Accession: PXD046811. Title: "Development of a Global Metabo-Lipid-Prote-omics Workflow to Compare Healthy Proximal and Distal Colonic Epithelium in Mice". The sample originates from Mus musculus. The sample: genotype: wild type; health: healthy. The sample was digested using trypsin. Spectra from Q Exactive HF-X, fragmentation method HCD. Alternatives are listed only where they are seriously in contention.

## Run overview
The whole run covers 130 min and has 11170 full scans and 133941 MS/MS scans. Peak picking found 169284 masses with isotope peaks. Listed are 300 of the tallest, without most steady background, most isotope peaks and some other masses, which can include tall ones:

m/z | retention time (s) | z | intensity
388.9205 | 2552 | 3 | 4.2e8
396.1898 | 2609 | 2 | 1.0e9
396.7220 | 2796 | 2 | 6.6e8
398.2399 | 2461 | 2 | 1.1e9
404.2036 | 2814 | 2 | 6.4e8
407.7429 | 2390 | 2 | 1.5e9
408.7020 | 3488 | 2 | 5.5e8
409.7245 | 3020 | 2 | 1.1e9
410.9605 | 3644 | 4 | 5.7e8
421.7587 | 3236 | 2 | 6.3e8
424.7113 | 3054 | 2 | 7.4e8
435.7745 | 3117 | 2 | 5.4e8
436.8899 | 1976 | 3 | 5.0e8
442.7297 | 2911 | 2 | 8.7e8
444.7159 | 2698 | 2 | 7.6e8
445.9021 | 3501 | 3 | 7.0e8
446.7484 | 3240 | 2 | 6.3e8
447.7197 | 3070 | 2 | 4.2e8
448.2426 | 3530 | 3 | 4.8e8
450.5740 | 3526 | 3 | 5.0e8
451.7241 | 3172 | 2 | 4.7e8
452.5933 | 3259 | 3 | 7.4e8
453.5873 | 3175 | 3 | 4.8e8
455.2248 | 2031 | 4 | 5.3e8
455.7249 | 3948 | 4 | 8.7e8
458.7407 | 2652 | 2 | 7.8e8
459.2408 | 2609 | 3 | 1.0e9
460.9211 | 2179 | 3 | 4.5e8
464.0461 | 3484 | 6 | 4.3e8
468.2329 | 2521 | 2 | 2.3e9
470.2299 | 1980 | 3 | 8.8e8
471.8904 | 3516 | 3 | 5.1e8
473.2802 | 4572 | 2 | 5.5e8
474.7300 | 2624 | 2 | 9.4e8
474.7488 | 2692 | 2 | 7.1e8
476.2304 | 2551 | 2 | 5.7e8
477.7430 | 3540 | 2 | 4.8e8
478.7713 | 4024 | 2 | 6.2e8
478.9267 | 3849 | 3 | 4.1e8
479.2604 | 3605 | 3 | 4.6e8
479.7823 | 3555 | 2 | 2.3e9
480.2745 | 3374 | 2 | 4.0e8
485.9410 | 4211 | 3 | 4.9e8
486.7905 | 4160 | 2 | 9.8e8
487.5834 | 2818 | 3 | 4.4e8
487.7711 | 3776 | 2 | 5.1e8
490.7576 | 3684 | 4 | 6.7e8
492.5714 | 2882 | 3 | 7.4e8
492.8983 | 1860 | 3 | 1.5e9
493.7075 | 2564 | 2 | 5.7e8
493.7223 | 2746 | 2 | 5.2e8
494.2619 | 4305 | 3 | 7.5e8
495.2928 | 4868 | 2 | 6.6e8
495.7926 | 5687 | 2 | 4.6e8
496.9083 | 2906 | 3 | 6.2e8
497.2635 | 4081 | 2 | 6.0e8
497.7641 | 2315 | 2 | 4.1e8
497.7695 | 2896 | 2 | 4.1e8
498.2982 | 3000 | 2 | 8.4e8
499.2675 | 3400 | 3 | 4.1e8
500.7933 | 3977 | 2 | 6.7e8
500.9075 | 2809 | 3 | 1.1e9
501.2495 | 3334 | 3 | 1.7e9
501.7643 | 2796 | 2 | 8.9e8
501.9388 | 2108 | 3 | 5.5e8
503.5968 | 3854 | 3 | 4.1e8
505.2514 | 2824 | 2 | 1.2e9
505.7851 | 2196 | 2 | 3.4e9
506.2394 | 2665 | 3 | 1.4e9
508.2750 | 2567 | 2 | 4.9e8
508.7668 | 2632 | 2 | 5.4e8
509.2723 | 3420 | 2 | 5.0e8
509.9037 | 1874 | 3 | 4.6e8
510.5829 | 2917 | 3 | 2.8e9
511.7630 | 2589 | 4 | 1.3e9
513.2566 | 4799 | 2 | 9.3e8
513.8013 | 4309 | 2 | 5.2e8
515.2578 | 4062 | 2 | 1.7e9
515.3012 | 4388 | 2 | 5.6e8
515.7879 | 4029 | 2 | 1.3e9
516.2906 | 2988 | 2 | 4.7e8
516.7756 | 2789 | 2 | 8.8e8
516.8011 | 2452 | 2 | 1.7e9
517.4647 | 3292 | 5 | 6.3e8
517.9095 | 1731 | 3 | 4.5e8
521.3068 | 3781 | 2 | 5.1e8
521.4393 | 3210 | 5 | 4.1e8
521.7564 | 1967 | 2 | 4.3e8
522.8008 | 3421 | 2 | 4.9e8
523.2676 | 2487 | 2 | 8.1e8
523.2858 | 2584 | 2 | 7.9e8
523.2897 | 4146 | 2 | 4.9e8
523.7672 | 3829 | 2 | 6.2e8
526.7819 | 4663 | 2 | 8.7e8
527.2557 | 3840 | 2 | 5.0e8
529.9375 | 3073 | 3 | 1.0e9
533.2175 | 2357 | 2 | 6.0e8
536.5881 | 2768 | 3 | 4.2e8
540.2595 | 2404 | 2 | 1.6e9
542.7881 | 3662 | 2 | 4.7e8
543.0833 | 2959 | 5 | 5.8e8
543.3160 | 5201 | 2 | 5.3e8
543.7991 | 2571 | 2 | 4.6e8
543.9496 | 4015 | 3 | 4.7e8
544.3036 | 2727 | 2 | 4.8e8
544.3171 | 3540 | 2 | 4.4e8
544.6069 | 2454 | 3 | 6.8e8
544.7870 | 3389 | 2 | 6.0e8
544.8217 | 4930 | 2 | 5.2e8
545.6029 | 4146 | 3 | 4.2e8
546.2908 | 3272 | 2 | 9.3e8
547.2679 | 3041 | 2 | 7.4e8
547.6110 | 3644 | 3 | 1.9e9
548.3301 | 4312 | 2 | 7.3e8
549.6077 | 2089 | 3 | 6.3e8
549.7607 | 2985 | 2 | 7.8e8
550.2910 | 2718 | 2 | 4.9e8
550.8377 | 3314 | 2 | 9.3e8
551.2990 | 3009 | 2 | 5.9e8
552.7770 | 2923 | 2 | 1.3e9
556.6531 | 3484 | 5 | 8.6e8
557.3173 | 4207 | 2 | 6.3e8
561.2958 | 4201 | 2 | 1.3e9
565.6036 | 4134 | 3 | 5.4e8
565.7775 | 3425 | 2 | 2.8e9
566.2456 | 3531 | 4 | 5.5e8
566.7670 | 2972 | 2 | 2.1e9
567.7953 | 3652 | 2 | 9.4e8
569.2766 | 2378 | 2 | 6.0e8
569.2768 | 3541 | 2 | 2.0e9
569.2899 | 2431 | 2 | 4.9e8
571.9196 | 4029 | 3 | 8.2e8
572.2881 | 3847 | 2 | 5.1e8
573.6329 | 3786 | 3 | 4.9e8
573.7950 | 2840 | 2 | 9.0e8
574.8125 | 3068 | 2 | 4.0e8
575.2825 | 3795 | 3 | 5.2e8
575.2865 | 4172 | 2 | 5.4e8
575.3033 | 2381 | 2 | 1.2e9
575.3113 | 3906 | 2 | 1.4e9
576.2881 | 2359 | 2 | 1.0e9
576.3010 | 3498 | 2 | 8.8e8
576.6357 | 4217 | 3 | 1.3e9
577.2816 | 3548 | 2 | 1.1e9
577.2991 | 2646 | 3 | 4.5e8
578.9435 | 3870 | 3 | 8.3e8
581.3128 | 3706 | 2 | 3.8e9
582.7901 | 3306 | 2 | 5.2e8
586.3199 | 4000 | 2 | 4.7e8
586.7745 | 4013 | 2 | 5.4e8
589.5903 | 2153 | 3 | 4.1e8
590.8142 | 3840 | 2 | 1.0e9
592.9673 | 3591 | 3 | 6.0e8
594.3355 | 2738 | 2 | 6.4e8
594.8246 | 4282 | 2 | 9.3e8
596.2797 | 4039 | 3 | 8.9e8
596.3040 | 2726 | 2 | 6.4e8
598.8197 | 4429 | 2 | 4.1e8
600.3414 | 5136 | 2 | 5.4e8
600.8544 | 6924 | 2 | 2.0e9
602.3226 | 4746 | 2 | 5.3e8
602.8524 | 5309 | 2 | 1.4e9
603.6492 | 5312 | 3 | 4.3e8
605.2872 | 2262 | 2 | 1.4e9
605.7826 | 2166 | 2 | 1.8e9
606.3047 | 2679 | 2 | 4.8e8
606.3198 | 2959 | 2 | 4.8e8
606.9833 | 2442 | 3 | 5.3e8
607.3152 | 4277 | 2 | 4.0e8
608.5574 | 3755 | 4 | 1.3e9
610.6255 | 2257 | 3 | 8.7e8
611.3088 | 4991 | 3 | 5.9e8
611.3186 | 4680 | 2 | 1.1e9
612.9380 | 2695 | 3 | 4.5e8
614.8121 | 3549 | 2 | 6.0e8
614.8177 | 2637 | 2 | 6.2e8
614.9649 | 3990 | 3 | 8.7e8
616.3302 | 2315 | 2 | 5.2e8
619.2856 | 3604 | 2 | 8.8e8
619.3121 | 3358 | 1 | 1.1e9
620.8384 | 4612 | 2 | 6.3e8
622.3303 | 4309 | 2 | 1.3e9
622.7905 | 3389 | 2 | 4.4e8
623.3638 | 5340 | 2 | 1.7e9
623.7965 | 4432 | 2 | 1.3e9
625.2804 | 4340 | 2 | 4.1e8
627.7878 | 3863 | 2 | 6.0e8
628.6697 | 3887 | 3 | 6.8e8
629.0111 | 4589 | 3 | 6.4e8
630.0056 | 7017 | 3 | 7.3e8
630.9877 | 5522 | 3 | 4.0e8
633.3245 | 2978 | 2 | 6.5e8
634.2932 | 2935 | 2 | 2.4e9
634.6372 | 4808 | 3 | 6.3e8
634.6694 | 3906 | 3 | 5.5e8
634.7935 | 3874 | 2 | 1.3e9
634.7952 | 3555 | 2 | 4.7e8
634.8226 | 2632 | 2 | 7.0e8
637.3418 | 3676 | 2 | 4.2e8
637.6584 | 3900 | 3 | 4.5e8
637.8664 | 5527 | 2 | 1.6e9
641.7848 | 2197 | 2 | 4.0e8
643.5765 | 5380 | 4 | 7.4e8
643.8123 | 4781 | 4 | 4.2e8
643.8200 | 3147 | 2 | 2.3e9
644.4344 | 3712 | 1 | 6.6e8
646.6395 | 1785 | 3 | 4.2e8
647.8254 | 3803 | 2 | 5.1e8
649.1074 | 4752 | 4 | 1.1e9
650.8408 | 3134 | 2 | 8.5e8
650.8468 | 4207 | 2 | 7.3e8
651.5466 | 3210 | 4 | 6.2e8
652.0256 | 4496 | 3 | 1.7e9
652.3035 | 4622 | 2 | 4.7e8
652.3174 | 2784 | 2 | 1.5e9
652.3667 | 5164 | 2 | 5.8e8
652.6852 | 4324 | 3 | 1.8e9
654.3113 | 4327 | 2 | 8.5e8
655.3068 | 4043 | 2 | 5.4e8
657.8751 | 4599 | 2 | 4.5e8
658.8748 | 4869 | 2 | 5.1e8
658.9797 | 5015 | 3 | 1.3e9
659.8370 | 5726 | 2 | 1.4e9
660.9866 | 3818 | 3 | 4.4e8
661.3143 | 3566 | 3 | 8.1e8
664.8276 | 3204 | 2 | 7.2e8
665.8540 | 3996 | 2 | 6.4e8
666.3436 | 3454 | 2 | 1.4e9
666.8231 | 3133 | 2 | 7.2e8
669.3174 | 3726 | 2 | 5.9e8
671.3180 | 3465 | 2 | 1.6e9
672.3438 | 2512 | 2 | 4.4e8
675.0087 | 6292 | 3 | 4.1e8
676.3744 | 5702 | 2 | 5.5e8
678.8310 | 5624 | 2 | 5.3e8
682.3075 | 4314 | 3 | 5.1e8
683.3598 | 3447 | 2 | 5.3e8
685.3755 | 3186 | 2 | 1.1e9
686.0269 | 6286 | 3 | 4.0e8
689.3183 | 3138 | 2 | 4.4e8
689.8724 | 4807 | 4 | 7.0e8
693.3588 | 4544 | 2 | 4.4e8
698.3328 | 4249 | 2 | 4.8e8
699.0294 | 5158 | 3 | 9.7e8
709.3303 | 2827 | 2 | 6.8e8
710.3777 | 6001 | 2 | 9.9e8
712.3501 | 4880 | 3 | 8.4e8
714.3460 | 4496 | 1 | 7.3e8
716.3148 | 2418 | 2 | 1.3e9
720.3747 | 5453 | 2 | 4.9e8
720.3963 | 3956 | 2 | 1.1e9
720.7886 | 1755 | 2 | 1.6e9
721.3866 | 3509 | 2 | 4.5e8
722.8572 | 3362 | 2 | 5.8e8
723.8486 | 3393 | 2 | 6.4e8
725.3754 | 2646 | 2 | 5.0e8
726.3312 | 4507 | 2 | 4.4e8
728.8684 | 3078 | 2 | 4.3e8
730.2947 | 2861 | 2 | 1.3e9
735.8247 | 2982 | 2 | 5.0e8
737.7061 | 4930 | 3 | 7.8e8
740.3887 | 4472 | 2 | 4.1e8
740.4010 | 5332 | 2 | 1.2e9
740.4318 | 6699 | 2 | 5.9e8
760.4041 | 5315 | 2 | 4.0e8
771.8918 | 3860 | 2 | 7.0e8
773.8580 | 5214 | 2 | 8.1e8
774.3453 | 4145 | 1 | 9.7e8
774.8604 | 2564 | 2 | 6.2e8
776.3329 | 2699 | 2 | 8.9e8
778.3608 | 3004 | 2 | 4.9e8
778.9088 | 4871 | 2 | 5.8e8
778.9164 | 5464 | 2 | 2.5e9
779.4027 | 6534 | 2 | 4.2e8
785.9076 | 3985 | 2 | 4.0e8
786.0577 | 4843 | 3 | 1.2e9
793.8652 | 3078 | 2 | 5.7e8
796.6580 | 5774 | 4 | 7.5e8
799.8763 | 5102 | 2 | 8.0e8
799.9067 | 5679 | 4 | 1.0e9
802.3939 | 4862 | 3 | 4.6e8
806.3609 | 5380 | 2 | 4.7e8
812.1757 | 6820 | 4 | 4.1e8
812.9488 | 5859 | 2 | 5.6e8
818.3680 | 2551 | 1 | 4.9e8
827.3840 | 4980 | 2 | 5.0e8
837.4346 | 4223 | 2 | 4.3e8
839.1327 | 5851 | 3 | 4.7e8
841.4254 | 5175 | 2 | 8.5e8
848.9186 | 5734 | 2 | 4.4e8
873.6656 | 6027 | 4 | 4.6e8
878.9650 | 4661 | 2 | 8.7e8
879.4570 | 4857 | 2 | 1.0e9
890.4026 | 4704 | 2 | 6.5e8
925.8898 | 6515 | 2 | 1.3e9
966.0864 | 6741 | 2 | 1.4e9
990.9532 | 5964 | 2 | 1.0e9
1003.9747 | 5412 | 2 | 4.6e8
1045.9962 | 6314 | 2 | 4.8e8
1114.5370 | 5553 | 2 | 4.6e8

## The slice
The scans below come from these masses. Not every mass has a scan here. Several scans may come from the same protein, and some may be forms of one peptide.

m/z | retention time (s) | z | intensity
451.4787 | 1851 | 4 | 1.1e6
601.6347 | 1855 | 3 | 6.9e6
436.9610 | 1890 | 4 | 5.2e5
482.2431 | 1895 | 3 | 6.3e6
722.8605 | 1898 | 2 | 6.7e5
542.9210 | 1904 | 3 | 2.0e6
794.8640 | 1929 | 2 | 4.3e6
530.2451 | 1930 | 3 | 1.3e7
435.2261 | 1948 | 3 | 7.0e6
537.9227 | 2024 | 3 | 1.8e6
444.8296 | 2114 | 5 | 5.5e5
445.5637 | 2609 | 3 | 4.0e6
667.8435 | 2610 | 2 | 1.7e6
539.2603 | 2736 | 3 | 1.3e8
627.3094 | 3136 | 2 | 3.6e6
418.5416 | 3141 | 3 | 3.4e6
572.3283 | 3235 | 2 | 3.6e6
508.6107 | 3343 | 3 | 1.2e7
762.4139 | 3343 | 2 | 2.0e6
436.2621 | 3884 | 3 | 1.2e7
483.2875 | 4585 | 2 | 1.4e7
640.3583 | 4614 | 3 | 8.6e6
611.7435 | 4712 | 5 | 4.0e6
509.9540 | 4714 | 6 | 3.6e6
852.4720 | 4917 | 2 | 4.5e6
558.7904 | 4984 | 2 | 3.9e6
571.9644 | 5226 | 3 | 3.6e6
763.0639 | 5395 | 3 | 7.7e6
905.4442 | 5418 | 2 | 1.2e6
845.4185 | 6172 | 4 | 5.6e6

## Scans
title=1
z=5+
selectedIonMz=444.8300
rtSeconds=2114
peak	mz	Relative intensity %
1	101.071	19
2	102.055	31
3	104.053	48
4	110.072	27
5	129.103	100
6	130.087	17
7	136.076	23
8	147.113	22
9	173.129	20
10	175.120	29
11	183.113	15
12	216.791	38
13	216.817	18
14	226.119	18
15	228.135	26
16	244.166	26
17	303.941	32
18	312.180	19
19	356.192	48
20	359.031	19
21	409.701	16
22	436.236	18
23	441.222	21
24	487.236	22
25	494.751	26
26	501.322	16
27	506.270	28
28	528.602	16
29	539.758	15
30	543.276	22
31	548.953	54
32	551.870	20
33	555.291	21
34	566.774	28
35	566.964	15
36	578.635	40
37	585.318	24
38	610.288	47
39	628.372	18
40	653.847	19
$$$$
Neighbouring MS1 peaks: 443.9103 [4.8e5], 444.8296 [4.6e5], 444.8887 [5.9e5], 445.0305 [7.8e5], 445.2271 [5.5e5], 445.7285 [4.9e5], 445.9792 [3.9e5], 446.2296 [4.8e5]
Peak assignments: 175.120 [y1 +R], 312.180 [y2 +H], 441.222 [y3 +E], 585.318 [y9 2+], 653.847 [y10 2+ +H], 436.236 [y10 3+], 578.635 [y14 3+], 228.135 [b2 +VQ], 356.192 [b3 +Q], 487.236 [b4 +M], 101.071 [Imm-Q], 102.055 [Imm-E], 104.053 [Imm-M], 110.072 [Imm-H]
Sequences that fit:
- VQQMAEQVHTLKEEKEHR: highly likely, 90%
Source protein: Golgin subfamily A member 2 (Golga2, Q921M4)

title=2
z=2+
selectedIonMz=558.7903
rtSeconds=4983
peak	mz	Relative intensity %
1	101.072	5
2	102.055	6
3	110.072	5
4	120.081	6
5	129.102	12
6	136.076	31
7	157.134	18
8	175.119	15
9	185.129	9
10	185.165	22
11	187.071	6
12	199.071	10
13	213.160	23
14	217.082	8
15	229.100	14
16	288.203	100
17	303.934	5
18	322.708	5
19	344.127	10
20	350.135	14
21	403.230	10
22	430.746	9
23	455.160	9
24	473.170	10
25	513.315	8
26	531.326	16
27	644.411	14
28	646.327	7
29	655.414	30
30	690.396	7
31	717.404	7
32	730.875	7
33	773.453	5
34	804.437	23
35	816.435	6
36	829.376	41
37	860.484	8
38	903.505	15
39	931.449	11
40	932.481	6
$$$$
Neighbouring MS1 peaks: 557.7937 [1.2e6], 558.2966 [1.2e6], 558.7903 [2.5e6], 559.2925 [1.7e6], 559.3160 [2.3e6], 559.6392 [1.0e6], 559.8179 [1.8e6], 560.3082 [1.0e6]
Peak assignments: 175.119 [y1 +R], 288.203 [y2 +I], 403.230 [y3 +D], 531.326 [y4 +K], 644.411 [y5 +L], 322.708 [y5 2+], 773.453 [y6 +E], 860.484 [y7 +S], 430.746 [y7 2+], 344.127 [b3 +C[Pyro-carbamidomethyl]IS], 473.170 [b4 +E], 829.376 [b7 +LKD], 513.315 [y4-H2O], 455.160 [b4-H2O], 229.100 [a2], 199.071 [internal SE-H2O], 217.082 [internal SE], 102.055 [Imm-E]
Sequences that fit:
- C[Pyro-carbamidomethyl]ISELKDIR: more likely than not, 75%
- none of these: less likely, 25%
Source protein: Plectin (Plec, Q9QXS1), if the peptide is right

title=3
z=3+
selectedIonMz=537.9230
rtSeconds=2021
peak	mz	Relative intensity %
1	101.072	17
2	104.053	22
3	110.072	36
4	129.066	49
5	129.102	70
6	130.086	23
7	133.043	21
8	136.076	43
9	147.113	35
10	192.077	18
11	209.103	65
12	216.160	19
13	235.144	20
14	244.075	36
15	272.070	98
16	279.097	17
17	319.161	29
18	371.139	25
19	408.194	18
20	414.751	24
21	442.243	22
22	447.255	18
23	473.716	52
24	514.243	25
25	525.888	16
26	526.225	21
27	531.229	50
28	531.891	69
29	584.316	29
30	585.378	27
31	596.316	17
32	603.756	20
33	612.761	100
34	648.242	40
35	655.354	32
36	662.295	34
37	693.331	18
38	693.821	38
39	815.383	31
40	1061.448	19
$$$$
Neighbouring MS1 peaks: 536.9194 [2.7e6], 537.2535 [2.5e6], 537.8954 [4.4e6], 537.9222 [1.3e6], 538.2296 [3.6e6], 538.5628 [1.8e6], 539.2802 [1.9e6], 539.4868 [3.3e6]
Peak assignments: 585.378 [y5], 414.751 [y7 2+ +DK], 514.243 [y13 3+], 209.103 [b2 +AH], 693.331 [y12-H2O 2+], 693.821 [y12-NH3 2+], 101.072 [Imm-Q], 110.072 [Imm-H], 133.043 [Imm-C(cam)]
Sequences that fit:
- AHQC[Carbamidomethyl]GDDDKTRPLV: about even, 60%
- none of these: about even, 40%
Source protein: Telomerase RNA component interacting RNase (Trir, Q9D735), if the peptide is right

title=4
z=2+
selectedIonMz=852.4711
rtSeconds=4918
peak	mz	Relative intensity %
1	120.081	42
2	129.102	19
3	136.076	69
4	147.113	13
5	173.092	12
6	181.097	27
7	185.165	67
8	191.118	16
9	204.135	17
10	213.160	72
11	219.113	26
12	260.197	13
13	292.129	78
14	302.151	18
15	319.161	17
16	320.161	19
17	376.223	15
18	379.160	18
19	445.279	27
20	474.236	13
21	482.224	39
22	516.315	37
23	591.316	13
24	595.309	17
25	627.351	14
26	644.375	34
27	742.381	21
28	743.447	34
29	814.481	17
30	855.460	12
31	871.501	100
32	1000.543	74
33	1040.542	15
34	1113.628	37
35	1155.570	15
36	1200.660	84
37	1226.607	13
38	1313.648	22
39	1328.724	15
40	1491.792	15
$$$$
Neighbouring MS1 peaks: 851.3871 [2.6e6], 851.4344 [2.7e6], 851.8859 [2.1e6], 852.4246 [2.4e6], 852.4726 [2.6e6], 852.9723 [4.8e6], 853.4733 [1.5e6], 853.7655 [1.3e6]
Peak assignments: 147.113 [y1 +K], 260.197 [y2 +L], 445.279 [y4 +GQ], 516.315 [y5 +A], 644.375 [y6 +Q], 743.447 [y7 +V], 814.481 [y8 +A], 871.501 [y9 +G], 1000.543 [y10 +E], 1113.628 [y11 +L], 1200.660 [y12 +S], 1328.724 [y13 +Q], 1491.792 [y14 +Y], 213.160 [b2 +VI], 376.223 [b3 +Y], 591.316 [b5 +QS], 129.102 [y1-H2O], 627.351 [y6-NH3], 185.165 [a2], 292.129 [internal YQ], 379.160 [internal YQS], 136.076 [Imm-Y]
Sequences that fit:
- VIYQSLEGAVQAGQLK: almost certain, 99%
Source protein: Plectin (Plec, Q9QXS1)
Probable second peptide in the scan: FATASADGQIFIYDGK, charge 2, m/z 852.42; its peaks: 204.135 [y2], 219.113 [b2], 319.161 [y3], 320.161 [b3], 482.224 [y4], 595.309 [y5], 742.381 [y6], 855.460 [y7], 1040.542 [y9], 1155.570 [y10], 1226.607 [y11], 1313.648 [y12]

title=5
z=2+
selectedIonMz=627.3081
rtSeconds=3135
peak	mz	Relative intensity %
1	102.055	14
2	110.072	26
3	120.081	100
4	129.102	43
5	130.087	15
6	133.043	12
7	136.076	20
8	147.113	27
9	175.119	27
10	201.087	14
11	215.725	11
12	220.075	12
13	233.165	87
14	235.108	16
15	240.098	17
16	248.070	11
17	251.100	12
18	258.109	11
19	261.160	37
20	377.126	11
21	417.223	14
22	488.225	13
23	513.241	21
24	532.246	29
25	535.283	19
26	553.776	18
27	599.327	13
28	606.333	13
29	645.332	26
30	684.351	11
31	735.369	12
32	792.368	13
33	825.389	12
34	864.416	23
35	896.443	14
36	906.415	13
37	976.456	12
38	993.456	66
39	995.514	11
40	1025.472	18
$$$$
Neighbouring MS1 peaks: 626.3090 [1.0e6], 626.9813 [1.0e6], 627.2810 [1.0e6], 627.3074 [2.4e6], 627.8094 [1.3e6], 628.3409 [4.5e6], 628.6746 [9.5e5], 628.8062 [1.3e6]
Peak assignments: 147.113 [y1 +K], 535.283 [y4 +EKM], 606.333 [y5 +A], 735.369 [y6 +E], 864.416 [y7 +E], 993.456 [y8 +E], 553.776 [y9 2+ +L], 261.160 [b2 +FL], 976.456 [b8], 129.102 [y1-H2O], 130.087 [y1-NH3], 488.225 [y8-H2O 2+], 233.165 [a2], 102.055 [Imm-E], 120.081 [Imm-F]
Sequences that fit:
- FLEEEAEKMK: almost certain, 99%
Source protein: Plectin (Plec, Q9QXS1)
Probable second peptide in the scan: EAFNM[Oxidation]IDQNR, charge 2, m/z 627.29; its peaks: 175.119 [y1], 201.087 [b2], 417.223 [y3], 532.246 [y4], 645.332 [y5], 792.368 [y6], 906.415 [y7]

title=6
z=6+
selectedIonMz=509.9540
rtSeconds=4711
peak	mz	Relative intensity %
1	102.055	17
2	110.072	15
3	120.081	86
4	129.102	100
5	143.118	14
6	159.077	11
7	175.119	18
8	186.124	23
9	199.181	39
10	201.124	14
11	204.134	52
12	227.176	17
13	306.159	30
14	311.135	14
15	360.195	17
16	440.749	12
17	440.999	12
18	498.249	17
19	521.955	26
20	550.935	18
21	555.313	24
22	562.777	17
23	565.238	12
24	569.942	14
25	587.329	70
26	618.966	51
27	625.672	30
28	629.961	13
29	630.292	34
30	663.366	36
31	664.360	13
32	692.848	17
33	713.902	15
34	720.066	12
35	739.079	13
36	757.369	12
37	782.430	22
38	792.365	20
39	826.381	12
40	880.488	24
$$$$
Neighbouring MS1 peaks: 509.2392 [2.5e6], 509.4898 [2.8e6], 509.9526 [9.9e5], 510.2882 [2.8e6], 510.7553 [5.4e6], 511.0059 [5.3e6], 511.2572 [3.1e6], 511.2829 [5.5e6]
Peak assignments: 175.119 [y1 +R], 713.902 [y12 2+], 782.430 [y13 2+ +H], 521.955 [y13 3+], 880.488 [y15 2+ +PV], 587.329 [y15 3+], 625.672 [y16 3+ +D], 663.366 [y17 3+ +I], 720.066 [y19 3+ +GI], 739.079 [y20 3+ +G], 227.176 [b2 +LL], 555.313 [b5 +EAQ], 199.181 [a2], 102.055 [Imm-E], 110.072 [Imm-H]
Sequences that fit:
- LLEAQIATGGIIDPVHSHRVPVDVAYKR: highly likely, 90%
Source protein: Plectin (Plec, Q9QXS1)

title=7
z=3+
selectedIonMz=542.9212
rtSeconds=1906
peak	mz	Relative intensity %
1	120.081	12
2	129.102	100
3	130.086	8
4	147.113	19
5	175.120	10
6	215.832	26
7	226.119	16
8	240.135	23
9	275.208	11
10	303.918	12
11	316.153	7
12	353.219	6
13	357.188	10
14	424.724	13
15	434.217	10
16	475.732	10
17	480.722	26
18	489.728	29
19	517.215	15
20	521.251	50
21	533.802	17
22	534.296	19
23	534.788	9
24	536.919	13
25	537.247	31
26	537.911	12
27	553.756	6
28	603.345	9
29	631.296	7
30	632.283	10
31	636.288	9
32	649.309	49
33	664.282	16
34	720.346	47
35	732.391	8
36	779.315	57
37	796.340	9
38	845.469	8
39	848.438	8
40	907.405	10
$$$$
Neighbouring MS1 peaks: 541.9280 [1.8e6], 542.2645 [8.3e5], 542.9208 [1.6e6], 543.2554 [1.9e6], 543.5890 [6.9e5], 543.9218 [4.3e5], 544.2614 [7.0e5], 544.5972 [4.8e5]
Peak assignments: 175.120 [y1 +R], 434.217 [y3 +VC[Carbamidomethyl]], 521.251 [y4 +S], 649.309 [y5 +Q], 720.346 [y6 +A], 848.438 [y7 +K], 424.724 [y7 2+], 357.188 [b3 +RAE], 517.215 [b4 +C[Carbamidomethyl]], 664.282 [b5 +F], 779.315 [b6 +D], 907.405 [b7 +K], 489.728 [b8 2+ +A], 553.756 [b9 2+ +Q], 631.296 [y5-H2O], 632.283 [y5-NH3], 316.153 [y5-H2O 2+], 480.722 [b8-H2O 2+], 636.288 [a5], 536.919 [parent-H2O 3+], 537.247 [parent-NH3 3+], 120.081 [Imm-F]
Sequences that fit:
- RAEC[Carbamidomethyl]FDKAQSVC[Carbamidomethyl]R: almost certain, 99%
Source protein: Bone marrow proteoglycan (Prg2, Q61878)

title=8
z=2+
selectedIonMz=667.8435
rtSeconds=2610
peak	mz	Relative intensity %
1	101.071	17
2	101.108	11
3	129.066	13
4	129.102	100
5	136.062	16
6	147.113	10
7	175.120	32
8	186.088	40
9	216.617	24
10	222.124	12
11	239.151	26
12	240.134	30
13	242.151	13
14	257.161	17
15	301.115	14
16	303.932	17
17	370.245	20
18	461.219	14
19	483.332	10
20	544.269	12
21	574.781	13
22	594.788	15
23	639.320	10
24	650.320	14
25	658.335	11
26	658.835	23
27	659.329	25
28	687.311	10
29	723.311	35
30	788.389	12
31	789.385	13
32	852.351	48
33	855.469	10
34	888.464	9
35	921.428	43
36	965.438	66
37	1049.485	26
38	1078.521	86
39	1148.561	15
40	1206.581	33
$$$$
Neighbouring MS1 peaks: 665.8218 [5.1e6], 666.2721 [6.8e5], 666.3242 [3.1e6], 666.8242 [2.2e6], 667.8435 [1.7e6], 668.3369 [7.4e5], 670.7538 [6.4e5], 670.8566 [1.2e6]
Peak assignments: 175.120 [y1 +R], 723.311 [y6], 852.351 [y7 +E], 965.438 [y8 +L], 1078.521 [y9 +I], 1206.581 [y10 +Q], 257.161 [b2 +KQ], 370.245 [b3 +I], 483.332 [b4 +L], 594.788 [y10-H2O 2+], 239.151 [b2-H2O], 240.134 [b2-NH3], 101.108 [a1], 658.835 [parent-H2O 2+], 659.329 [parent-NH3 2+], 242.151 [internal QI], 101.071 [Imm-Q]
Sequences that fit:
- KQILESMQSDR: almost certain, 99%
Source protein: Golgin subfamily A member 2 (Golga2, Q921M4)

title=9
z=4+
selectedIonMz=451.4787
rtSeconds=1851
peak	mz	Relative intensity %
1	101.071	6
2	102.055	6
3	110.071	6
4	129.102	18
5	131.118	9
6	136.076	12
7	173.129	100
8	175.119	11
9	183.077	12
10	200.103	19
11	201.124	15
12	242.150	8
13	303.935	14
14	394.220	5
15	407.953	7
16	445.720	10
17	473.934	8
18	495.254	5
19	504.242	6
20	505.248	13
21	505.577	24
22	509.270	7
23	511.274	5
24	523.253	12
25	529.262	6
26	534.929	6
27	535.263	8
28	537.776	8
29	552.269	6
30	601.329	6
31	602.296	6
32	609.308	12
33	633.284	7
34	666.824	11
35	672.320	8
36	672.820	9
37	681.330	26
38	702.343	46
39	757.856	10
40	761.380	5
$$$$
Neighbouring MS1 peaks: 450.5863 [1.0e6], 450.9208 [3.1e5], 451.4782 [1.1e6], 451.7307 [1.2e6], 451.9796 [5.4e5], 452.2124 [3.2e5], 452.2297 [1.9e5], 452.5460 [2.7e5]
Peak assignments: 175.119 [y1 +R], 504.242 [y4 +EAE], 633.284 [y5 +E], 761.380 [y6 +K], 509.270 [y8 2+ +KQ], 609.308 [y10 2+ +AE], 666.824 [y11 2+ +D], 702.343 [y12 2+ +A], 534.929 [y14 3+ +AQ], 201.124 [b2 +SL], 757.856 [y13-NH3 2+], 173.129 [a2], 200.103 [internal AQ], 101.071 [Imm-Q], 102.055 [Imm-E], 535.263 [y14 3+ isotope]
Sequences that fit:
- SLAQADAEKQKEEAER: almost certain, 99%
Source protein: Plectin (Plec, Q9QXS1)

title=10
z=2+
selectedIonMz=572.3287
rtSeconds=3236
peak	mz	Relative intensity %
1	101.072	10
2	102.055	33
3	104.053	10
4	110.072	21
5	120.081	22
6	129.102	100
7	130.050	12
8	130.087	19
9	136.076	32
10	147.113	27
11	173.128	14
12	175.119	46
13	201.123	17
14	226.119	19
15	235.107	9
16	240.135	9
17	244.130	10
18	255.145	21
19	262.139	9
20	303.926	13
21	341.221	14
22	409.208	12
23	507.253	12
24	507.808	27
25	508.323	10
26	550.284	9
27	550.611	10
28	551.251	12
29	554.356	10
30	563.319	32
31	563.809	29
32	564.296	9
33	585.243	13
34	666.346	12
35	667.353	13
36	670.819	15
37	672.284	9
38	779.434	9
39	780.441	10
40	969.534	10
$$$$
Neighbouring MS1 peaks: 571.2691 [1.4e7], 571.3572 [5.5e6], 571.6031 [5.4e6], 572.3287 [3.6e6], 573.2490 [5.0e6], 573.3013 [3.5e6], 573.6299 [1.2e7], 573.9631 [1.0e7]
Peak assignments: 175.119 [y1 +R], 507.808 [y8 2+], 969.534 [b8], 102.055 [a1], 563.319 [parent-H2O 2+], 563.809 [parent-NH3 2+], 101.072 [Imm-Q]
Sequences that fit:
- ERVTQLLER: about even, 55%
- none of these: about even, 45%
Source protein: Plectin (Plec, Q9QXS1), if the peptide is right

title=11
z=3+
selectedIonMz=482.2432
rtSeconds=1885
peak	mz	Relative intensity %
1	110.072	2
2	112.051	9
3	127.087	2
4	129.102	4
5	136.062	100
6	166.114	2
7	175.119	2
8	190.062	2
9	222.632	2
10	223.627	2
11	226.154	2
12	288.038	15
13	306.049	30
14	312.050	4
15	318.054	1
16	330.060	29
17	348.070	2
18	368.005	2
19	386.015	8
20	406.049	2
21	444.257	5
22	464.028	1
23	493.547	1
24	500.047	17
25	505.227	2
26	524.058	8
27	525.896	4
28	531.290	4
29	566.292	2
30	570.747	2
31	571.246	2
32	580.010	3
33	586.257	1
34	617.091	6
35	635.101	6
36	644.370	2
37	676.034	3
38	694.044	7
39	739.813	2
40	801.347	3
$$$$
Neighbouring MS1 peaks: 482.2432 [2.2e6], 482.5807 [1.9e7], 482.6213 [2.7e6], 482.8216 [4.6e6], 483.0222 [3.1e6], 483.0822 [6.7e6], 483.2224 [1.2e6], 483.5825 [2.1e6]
Peak assignments: 175.119 [y1 +R], 444.257 [y4 +PAT], 222.632 [y4 2+], 531.290 [y5 +S], 644.370 [y6 +L], 586.257 [b5], 801.347 [b7 +SQ]
Sequences that fit:
- ARNDESQLSPATR: highly likely, 90%
Source protein: Plectin (Plec, Q9QXS1)

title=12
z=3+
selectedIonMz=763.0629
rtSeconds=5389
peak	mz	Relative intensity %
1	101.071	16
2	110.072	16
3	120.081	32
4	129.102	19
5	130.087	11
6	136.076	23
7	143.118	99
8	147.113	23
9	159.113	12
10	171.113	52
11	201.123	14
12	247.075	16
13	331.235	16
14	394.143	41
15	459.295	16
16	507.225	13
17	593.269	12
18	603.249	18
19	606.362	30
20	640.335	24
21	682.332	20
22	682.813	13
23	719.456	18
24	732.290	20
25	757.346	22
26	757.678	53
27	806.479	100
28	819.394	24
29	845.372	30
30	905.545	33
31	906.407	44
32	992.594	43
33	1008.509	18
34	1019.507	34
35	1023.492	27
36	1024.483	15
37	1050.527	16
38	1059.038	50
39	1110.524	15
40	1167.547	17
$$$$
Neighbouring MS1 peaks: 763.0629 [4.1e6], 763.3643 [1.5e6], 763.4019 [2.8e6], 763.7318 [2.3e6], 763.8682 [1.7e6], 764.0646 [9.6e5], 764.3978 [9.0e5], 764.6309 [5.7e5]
Peak assignments: 147.113 [y1 +K], 331.235 [y3 +AL], 459.295 [y4 +Q], 606.362 [y5 +F], 806.479 [y7 +SL], 905.545 [y8 +V], 1008.509 [y18 2+], 1059.038 [y19 2+ +T], 171.113 [b2 +AV], 1023.492 [b9], 1110.524 [b10 +S], 1167.547 [b11 +G], 129.102 [y1-H2O], 130.087 [y1-NH3], 1050.527 [y19-NH3 2+], 682.813 [b13-H2O 2+], 143.118 [a2], 201.123 [internal VT], 101.071 [Imm-Q], 120.081 [Imm-F], 136.076 [Imm-Y]
Sequences that fit:
- AVTGYRDPYSGQSVSLFQALK: almost certain, 99%
Source protein: Plectin (Plec, Q9QXS1)
Probable second peptide in the scan: MDFILSHALYC[Carbamidomethyl]R, charge 2, m/z 763.37; its peaks: 247.075 [b2], 394.143 [b3], 507.225 [b4], 682.332 [y5], 819.394 [y6], 1019.507 [y8]

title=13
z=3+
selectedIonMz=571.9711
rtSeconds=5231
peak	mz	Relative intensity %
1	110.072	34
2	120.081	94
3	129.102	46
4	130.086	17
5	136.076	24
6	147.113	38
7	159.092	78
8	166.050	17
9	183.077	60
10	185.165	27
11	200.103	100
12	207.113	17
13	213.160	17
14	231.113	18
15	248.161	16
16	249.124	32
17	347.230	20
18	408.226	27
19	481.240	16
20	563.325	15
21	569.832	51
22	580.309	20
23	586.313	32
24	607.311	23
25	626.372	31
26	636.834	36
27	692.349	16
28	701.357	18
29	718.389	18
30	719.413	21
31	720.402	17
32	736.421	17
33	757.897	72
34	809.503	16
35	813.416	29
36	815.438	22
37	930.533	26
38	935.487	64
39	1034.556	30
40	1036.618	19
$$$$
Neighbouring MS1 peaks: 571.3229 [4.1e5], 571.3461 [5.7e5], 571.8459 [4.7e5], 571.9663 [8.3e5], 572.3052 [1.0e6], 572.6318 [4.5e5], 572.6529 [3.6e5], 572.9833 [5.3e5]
Peak assignments: 147.113 [y1 +K], 347.230 [y3 +SL], 607.311 [y5 +ME], 720.402 [y6 +L], 935.487 [y8 +SQ], 1034.556 [y9 +V], 586.313 [y10 2+ +H], 636.834 [y11 2+ +T], 701.357 [y12 2+ +E], 757.897 [y13 2+ +L], 200.103 [b2 +AQ], 129.102 [y1-H2O], 130.086 [y1-NH3], 692.349 [y12-H2O 2+], 813.416 [y14-NH3 2+], 183.077 [b2-NH3], 481.240 [internal LETH], 110.072 [Imm-H]
Sequences that fit:
- AQLETHVSQLMESLK: highly likely, 90%
Source protein: Golgin subfamily A member 2 (Golga2, Q921M4)

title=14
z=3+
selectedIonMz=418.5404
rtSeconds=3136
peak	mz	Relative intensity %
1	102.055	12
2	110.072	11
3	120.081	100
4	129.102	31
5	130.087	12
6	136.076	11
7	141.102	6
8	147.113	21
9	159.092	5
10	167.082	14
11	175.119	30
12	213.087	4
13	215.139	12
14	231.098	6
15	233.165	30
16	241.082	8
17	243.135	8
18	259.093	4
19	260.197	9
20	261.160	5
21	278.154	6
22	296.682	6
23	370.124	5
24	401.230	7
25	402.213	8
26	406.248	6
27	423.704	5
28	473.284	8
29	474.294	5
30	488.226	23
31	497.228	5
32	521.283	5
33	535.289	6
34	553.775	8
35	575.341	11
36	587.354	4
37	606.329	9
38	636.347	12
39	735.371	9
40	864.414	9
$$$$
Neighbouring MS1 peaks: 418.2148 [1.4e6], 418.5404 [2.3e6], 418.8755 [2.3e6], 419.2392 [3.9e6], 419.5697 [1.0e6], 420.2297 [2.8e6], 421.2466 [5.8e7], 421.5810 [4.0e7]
Same neutral mass as scan 5, at another charge and at about the same time. Shared peaks include that scan's b2, y1, y4, y5, y6, y7 and y9 2+.
Peak assignments: 147.113 [y1 +K], 278.154 [y2 +M], 406.248 [y3 +K], 535.289 [y4 +E], 606.329 [y5 +A], 735.371 [y6 +E], 864.414 [y7 +E], 497.228 [y8 2+ +E], 553.775 [y9 2+ +L], 261.160 [b2 +FL], 129.102 [y1-H2O], 130.087 [y1-NH3], 423.704 [y7-H2O 2+], 488.226 [y8-H2O 2+], 233.165 [a2], 215.139 [internal LE-CO], 231.098 [internal EE-CO], 241.082 [internal EE-H2O], 243.135 [internal LE], 259.093 [internal EE], 102.055 [Imm-E], 120.081 [Imm-F]
Sequences that fit:
- FLEEEAEKMK: almost certain, 99%
Source protein: Plectin (Plec, Q9QXS1)

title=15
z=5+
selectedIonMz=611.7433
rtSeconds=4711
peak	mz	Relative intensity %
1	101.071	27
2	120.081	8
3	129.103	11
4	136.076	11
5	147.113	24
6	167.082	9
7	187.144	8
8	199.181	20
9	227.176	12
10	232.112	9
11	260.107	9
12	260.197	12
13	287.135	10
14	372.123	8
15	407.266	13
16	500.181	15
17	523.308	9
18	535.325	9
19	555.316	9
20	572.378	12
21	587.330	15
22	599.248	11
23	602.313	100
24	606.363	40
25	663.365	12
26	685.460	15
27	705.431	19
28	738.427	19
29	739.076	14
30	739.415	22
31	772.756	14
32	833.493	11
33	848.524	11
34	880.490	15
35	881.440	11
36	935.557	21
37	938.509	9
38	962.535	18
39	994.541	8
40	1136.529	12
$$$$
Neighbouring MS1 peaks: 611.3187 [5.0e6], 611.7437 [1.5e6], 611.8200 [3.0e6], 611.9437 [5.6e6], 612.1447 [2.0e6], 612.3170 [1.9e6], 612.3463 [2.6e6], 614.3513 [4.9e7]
Same neutral mass as scan 6, at another charge and at about the same time. Recurring here: that scan's b2, b5, y15 2+, y15 3+, y17 3+ and y20 3+.
Peak assignments: 880.490 [y15 2+], 587.330 [y15 3+], 994.541 [y17 2+ +ID], 663.365 [y17 3+], 739.076 [y20 3+ +GGI], 772.756 [y21 3+ +T], 227.176 [b2 +LL], 555.316 [b5 +EAQ], 199.181 [a2], 287.135 [internal ATGG], 101.071 [Imm-Q], 136.076 [Imm-Y], 739.415 [y20 3+ isotope]
Sequences that fit:
- LLEAQIATGGIIDPVHSHRVPVDVAYKR: about even, 60%
- none of these: about even, 40%
Source protein: Plectin (Plec, Q9QXS1), if the peptide is right
Probable second peptide in the scan: QMEQVAQFLK, charge 2, m/z 611.32; its peaks: 147.113 [y1], 260.107 [b2], 260.197 [y2], 407.266 [y3], 535.325 [y4], 606.363 [y5], 705.431 [y6], 833.493 [y7], 962.535 [y8]

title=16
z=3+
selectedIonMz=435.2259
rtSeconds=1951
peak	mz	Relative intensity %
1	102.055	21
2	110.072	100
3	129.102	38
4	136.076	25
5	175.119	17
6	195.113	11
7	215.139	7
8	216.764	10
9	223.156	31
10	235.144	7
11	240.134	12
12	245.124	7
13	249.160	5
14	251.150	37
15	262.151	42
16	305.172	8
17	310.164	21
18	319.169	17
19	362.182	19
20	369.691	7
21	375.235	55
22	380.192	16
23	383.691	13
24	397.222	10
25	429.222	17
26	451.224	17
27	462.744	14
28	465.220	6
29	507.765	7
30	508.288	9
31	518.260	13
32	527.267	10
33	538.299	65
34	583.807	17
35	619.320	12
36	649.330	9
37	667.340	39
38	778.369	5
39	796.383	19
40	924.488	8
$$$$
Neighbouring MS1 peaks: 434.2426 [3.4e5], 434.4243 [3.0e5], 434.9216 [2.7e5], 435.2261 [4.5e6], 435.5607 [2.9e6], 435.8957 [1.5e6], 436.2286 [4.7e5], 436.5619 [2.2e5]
Peak assignments: 175.119 [y1 +R], 262.151 [y2 +S], 375.235 [y3 +I], 538.299 [y4 +Y], 667.340 [y5 +E], 796.383 [y6 +E], 924.488 [y7 +K], 462.744 [y7 2+], 527.267 [y8 2+ +E], 583.807 [y9 2+ +L], 251.150 [b2 +HL], 380.192 [b3 +E], 508.288 [b4 +K], 319.169 [b5 2+ +E], 383.691 [b6 2+ +E], 465.220 [b7 2+ +Y], 245.124 [y2-NH3], 649.330 [y5-H2O], 778.369 [y6-H2O], 518.260 [y8-H2O 2+], 362.182 [b3-H2O], 619.320 [b5-H2O], 310.164 [b5-H2O 2+], 223.156 [a2], 429.222 [parent-H2O 3+], 102.055 [Imm-E], 110.072 [Imm-H], 136.076 [Imm-Y]
Sequences that fit:
- HLEKEEYISR: almost certain, 99%
Source protein: Golgin subfamily A member 2 (Golga2, Q921M4)

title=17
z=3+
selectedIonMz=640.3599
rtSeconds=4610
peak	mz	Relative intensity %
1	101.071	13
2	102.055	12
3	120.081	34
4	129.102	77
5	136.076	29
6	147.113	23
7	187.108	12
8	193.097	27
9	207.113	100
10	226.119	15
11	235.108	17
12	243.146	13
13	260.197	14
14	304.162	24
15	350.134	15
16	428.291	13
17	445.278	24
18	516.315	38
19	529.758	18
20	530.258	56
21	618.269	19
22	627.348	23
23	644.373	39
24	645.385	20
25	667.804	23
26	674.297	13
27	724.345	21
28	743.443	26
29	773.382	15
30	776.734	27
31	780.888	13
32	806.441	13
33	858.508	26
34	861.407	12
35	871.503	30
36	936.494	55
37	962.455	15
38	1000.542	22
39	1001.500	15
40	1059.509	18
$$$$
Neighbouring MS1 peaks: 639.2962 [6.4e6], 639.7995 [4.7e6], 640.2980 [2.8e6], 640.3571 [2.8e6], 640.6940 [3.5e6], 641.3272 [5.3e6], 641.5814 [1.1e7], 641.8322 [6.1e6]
Relative to scan 4, the neutral mass is about 215.13 Da heavier. Recurring here: scan 4's y1, y2, y4, y5, y6, y7, y9 and y10. Moved by the same mass: that scan's b2 to 428.291 (b4 here), b5 to 806.441 (b7 here).
Peak assignments: 147.113 [y1 +K], 260.197 [y2 +L], 445.278 [y4 +GQ], 516.315 [y5 +A], 644.373 [y6 +Q], 743.443 [y7 +V], 871.503 [y9 +GA], 1000.542 [y10 +E], 428.291 [b4], 806.441 [b7 +YQS], 129.102 [y1-H2O], 627.348 [y6-NH3], 101.071 [Imm-Q], 102.055 [Imm-E], 136.076 [Imm-Y]
Sequences that fit:
- SKVIYQSLEGAVQAGQLK: almost certain, 98%
Source protein: Plectin (Plec, Q9QXS1)

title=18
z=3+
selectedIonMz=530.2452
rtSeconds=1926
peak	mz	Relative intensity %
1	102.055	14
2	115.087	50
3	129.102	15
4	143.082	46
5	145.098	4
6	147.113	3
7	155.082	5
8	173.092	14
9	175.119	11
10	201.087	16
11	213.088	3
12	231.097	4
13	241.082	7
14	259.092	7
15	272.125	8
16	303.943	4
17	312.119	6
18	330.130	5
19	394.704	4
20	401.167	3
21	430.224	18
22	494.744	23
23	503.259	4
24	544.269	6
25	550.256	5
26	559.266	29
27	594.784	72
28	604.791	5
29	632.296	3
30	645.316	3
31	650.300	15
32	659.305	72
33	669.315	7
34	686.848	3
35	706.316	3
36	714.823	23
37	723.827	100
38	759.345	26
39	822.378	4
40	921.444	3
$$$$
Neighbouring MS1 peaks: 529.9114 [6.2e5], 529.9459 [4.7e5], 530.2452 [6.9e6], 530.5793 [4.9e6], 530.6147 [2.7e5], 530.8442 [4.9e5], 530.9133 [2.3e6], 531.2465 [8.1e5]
Peak assignments: 175.119 [y1 +R], 503.259 [y4 +QAE], 632.296 [y5 +E], 394.704 [y6 2+ +R], 430.224 [y7 2+ +A], 494.744 [y8 2+ +E], 559.266 [y9 2+ +E], 594.784 [y10 2+ +A], 659.305 [y11 2+ +E], 723.827 [y12 2+ +E], 759.345 [y13 2+ +A], 143.082 [b2 +AA], 272.125 [b3 +E], 401.167 [b4 +E], 550.256 [y9-H2O 2+], 650.300 [y11-H2O 2+], 714.823 [y12-H2O 2+], 115.087 [a2], 173.092 [internal AE-CO], 201.087 [internal AE], 231.097 [internal EE-CO], 241.082 [internal EE-H2O], 259.092 [internal EE], 312.119 [internal AEE-H2O], 330.130 [internal AEE], 102.055 [Imm-E]
Sequences that fit:
- AAEEAEEAREQAER: almost certain, 99%
Source protein: Plectin (Plec, Q9QXS1)

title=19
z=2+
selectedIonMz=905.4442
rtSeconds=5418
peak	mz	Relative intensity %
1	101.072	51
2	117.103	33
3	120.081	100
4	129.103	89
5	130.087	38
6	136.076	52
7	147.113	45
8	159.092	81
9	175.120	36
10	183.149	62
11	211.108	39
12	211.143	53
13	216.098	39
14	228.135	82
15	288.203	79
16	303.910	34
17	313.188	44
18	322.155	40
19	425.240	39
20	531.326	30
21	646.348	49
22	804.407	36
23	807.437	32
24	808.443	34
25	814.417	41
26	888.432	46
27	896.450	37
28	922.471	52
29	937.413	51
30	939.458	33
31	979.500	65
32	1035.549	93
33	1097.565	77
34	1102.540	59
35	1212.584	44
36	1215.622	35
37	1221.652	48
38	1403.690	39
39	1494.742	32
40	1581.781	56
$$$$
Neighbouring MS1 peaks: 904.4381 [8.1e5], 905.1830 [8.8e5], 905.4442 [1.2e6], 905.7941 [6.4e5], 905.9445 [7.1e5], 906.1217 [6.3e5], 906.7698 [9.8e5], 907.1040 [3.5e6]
Peak assignments: 175.120 [y1 +R], 288.203 [y2 +L], 922.471 [y7], 1035.549 [y8 +I], 1221.652 [y10 +SV], 1494.742 [y13 +GSE], 1581.781 [y14 +S], 228.135 [b2 +VQ], 211.108 [b2-NH3], 896.450 [parent-NH3 2+], 101.072 [Imm-Q], 136.076 [Imm-Y]
Sequences that fit:
- VQSGSESVIQEYVDLR as its M+1 isotope: highly likely, 90%
Source protein: Plectin (Plec, Q9QXS1)

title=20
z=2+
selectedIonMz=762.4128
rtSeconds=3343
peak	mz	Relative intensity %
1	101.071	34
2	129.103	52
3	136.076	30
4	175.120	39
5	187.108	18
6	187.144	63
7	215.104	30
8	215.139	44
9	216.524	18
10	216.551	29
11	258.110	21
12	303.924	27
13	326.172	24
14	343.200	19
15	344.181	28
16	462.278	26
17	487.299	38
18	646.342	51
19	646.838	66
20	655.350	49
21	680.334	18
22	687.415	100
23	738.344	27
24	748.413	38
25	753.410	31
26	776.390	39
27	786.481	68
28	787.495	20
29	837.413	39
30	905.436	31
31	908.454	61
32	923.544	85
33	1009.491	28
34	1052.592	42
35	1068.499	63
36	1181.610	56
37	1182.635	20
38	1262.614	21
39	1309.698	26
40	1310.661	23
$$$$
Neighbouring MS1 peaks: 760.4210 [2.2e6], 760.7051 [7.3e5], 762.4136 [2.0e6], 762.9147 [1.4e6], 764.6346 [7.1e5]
Peak assignments: 175.120 [y1 +R], 487.299 [y4 +AQL], 687.415 [y6 +TV], 786.481 [y7 +V], 923.544 [y8 +H], 462.278 [y8 2+], 1052.592 [y9 +E], 1309.698 [y11 +QE], 655.350 [y11 2+], 215.139 [b2 +TL], 343.200 [b3 +Q], 738.344 [b6 +EEH], 837.413 [b7 +V], 646.342 [y11-H2O 2+], 646.838 [y11-NH3 2+], 326.172 [b3-NH3], 187.144 [a2], 753.410 [parent-H2O 2+], 258.110 [internal QE], 101.071 [Imm-Q]
Sequences that fit:
- TLQEEHVTVAQLR: almost certain, 99%
Source protein: Plectin (Plec, Q9QXS1)

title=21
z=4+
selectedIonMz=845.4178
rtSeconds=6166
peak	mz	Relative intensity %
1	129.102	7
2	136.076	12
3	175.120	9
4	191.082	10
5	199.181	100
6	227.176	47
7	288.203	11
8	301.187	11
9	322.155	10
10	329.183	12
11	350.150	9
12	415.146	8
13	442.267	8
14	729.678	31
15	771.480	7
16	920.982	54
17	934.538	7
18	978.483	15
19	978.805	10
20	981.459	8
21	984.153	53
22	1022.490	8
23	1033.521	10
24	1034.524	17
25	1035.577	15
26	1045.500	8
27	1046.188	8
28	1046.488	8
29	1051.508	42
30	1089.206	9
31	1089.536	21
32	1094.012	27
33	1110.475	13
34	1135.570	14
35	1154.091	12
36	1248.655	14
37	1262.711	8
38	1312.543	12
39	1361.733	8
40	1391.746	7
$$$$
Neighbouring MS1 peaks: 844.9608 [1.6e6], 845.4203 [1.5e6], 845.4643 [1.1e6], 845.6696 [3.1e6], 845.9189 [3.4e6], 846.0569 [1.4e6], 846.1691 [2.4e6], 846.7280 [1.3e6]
Peak assignments: 175.120 [y1 +R], 771.480 [y6], 934.538 [y7 +Y], 1035.577 [y8 +T], 1262.711 [y10 +NL], 1391.746 [y11 +E], 920.982 [y15 2+], 978.483 [y16 2+ +D], 1154.091 [y19 2+ +GFF], 984.153 [y25 3+], 1022.490 [y26 3+ +D], 1051.508 [y27 3+ +S], 1089.206 [y28 3+ +L], 227.176 [b2 +IL], 199.181 [a2], 329.183 [internal NLT], 415.146 [internal DPSD], 136.076 [Imm-Y], 1089.536 [y28 3+ isotope]
Sequences that fit:
- ILSDPSDDTKGFFDPNTHENLTYLQLLER: highly likely, 90%
Source protein: Plectin (Plec, Q9QXS1) (or a close relative)

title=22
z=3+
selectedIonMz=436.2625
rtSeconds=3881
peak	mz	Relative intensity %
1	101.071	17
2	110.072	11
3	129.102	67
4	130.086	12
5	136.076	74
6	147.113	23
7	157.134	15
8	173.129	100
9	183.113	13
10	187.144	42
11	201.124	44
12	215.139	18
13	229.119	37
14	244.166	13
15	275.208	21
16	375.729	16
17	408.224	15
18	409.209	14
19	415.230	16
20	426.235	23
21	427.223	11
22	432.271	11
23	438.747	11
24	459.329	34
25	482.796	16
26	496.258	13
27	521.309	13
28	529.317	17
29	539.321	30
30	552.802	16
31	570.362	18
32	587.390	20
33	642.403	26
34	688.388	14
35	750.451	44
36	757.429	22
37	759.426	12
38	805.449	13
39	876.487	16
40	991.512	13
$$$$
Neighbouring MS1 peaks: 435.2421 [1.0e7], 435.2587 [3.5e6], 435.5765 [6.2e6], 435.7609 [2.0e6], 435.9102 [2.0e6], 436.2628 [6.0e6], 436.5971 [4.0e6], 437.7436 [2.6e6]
Peak assignments: 147.113 [y1 +K], 275.208 [y2 +K], 459.329 [y4 +AL], 587.390 [y5 +Q], 750.451 [y6 +Y], 375.729 [y6 2+], 432.271 [y7 2+ +I], 482.796 [y8 2+ +T], 129.102 [y1-H2O], 130.086 [y1-NH3], 570.362 [y5-NH3], 426.235 [b4-H2O], 427.223 [b4-NH3], 539.321 [b5-H2O], 101.071 [a1], 136.076 [Imm-Y]
Sequences that fit:
- QTLTIYQALKK: almost certain, 99%
Source protein: Plectin (Plec, Q9QXS1)

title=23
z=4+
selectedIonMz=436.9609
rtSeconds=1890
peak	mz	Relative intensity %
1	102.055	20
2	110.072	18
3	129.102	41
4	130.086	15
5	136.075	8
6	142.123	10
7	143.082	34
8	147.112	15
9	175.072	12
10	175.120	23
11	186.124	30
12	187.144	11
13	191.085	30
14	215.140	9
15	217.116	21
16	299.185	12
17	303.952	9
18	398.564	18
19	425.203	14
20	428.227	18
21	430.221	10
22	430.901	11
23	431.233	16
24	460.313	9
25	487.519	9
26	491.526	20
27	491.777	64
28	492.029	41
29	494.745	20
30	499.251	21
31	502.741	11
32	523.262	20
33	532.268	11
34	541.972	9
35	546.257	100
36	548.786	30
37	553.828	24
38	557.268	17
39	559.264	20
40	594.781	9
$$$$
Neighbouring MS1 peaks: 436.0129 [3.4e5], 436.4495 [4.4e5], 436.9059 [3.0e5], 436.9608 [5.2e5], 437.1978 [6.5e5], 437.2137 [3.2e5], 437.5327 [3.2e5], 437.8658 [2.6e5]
Compared with scan 18, this peptide measures about 156.10 Da heavier. Shared peaks include that scan's y1, y7 2+, y8 2+, y9 2+ and y10 2+. Moved by the same mass: scan 18's b2 to 299.185 (b3 here), b3 to 428.227 (b4 here), b4 to 557.268 (b5 here).
Peak assignments: 175.120 [y1 +R], 430.221 [y7 2+], 494.745 [y8 2+ +E], 559.264 [y9 2+ +E], 594.781 [y10 2+ +A], 299.185 [b3 +RAA], 428.227 [b4 +E], 557.268 [b5 +E], 102.055 [Imm-E]
Sequences that fit:
- RAAEEAEEAREQAER: almost certain, 99%
Source protein: Plectin (Plec, Q9QXS1)

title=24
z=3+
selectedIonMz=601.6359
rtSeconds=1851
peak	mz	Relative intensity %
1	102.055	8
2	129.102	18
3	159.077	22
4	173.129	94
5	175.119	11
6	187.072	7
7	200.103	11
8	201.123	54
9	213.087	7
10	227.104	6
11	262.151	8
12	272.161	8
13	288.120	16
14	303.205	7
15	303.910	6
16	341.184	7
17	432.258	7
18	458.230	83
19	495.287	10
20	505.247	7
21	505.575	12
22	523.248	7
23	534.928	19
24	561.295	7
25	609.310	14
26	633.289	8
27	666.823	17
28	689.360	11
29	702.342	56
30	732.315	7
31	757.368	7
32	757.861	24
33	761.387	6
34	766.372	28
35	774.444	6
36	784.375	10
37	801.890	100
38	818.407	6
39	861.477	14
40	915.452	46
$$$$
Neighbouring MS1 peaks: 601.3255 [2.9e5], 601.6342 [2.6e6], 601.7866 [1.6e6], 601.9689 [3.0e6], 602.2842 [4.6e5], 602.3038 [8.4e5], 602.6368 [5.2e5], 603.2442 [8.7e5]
The same neutral mass as scan 9, at another charge and at about the same time. Shared peaks include scan 9's b2, y1, y5, y10 2+, y11 2+, y12 2+ and y14 3+.
Peak assignments: 175.119 [y1 +R], 633.289 [y5], 609.310 [y10 2+], 666.823 [y11 2+ +D], 702.342 [y12 2+ +A], 766.372 [y13 2+ +Q], 801.890 [y14 2+ +A], 534.928 [y14 3+], 201.123 [b2 +SL], 272.161 [b3 +A], 757.368 [y13-H2O 2+], 757.861 [y13-NH3 2+], 173.129 [a2], 187.072 [internal AD], 200.103 [internal AQ], 102.055 [Imm-E]
Sequences that fit:
- SLAQADAEKQKEEAER: almost certain, 99%
Source protein: Plectin (Plec, Q9QXS1)
Probable second peptide in the scan: TGEPEQEAVSR, charge 2, m/z 601.79; its peaks: 159.077 [b2], 262.151 [y2], 288.120 [b3], 432.258 [y4], 561.295 [y5], 689.360 [y6], 915.452 [y8]

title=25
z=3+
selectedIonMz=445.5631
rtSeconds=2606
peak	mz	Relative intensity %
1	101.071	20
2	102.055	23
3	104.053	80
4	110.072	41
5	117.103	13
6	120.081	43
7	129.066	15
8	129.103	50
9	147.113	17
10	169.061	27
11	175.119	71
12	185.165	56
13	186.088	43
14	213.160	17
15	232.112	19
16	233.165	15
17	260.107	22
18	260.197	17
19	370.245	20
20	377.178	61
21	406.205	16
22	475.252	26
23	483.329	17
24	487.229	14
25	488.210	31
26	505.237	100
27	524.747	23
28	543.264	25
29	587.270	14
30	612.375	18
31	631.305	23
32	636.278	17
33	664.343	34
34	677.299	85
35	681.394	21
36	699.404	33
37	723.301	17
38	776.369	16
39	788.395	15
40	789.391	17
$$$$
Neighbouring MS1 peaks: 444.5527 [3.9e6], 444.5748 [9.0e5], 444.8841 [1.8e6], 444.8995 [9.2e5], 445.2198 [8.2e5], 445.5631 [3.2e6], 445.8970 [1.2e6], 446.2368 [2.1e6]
The same neutral mass as scan 8, in a different charge state and at about the same time. Shared peaks include that scan's b3, b4 and y1.
Peak assignments: 175.119 [y1 +R], 377.178 [y3 +SD], 505.237 [y4 +Q], 636.278 [y5 +M], 370.245 [b3 +KQI], 483.329 [b4 +L], 612.375 [b5 +E], 699.404 [b6 +S], 487.229 [y4-H2O], 488.210 [y4-NH3], 233.165 [b4-H2O 2+], 681.394 [b6-H2O], 232.112 [internal MQ-CO], 260.107 [internal MQ], 101.071 [Imm-Q], 102.055 [Imm-E], 104.053 [Imm-M]
Sequences that fit:
- KQILESMQSDR: almost certain, 99%
Source protein: Golgin subfamily A member 2 (Golga2, Q921M4)

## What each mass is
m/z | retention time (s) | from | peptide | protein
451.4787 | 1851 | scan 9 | SLAQADAEKQKEEAER | Plec
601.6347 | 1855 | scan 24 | SLAQADAEKQKEEAER | Plec
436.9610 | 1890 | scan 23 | RAAEEAEEAREQAER | Plec
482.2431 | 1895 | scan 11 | ARNDESQLSPATR | Plec
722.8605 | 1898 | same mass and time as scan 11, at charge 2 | ARNDESQLSPATR | Plec
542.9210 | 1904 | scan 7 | RAEC[Carbamidomethyl]FDKAQSVC[Carbamidomethyl]R | Prg2
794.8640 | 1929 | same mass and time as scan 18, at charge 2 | AAEEAEEAREQAER | Plec
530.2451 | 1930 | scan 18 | AAEEAEEAREQAER | Plec
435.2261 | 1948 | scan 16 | HLEKEEYISR | Golga2
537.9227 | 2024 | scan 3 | AHQC[Carbamidomethyl]GDDDKTRPLV (uncertain) | Trir, if the peptide is right
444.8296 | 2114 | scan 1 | VQQMAEQVHTLKEEKEHR | Golga2
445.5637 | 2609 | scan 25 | KQILESMQSDR | Golga2
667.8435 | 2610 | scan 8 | KQILESMQSDR | Golga2
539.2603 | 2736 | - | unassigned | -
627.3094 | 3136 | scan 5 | FLEEEAEKMK | Plec
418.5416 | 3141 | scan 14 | FLEEEAEKMK | Plec
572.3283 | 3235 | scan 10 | ERVTQLLER (uncertain) | Plec, if the peptide is right
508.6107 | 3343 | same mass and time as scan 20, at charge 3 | TLQEEHVTVAQLR | Plec
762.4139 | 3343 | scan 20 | TLQEEHVTVAQLR | Plec
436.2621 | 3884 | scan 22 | QTLTIYQALKK | Plec
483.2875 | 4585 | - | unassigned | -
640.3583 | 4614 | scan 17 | SKVIYQSLEGAVQAGQLK | Plec
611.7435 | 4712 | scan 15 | LLEAQIATGGIIDPVHSHRVPVDVAYKR (uncertain) | Plec, if the peptide is right
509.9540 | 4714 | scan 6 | LLEAQIATGGIIDPVHSHRVPVDVAYKR | Plec
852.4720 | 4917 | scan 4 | VIYQSLEGAVQAGQLK | Plec
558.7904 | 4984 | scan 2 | C[Pyro-carbamidomethyl]ISELKDIR (uncertain) | Plec, if the peptide is right
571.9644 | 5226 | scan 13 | AQLETHVSQLMESLK | Golga2
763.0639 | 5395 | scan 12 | AVTGYRDPYSGQSVSLFQALK | Plec
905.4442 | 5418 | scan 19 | VQSGSESVIQEYVDLR as its M+1 isotope | Plec
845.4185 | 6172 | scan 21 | ILSDPSDDTKGFFDPNTHENLTYLQLLER | Plec (or a close relative)

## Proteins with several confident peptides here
- Scans 1, 8, 13, 16 and 25: 4 peptides of Golgin subfamily A member 2 (Golga2, Q921M4). These scans cover residues 373-387, 411-428, 522-532 and 858-867 of its 999 residues.
- Scans 4, 5, 6, 9, 11, 12, 14, 17, 18, 19, 20, 21, 22, 23 and 24: 13 peptides of Plectin (Plec, Q9QXS1). These scans cover residues 487-504, 720-732, 1450-1465, 1740-1752, 1801-1816, 2233-2247, 2410-2419, 2949-2976, 2986-3014, 3245-3265 and 3846-3856 of its 4691 residues. 1 of the peptides could also come from a close relative. Scans 2, 10 and 15 may belong here too.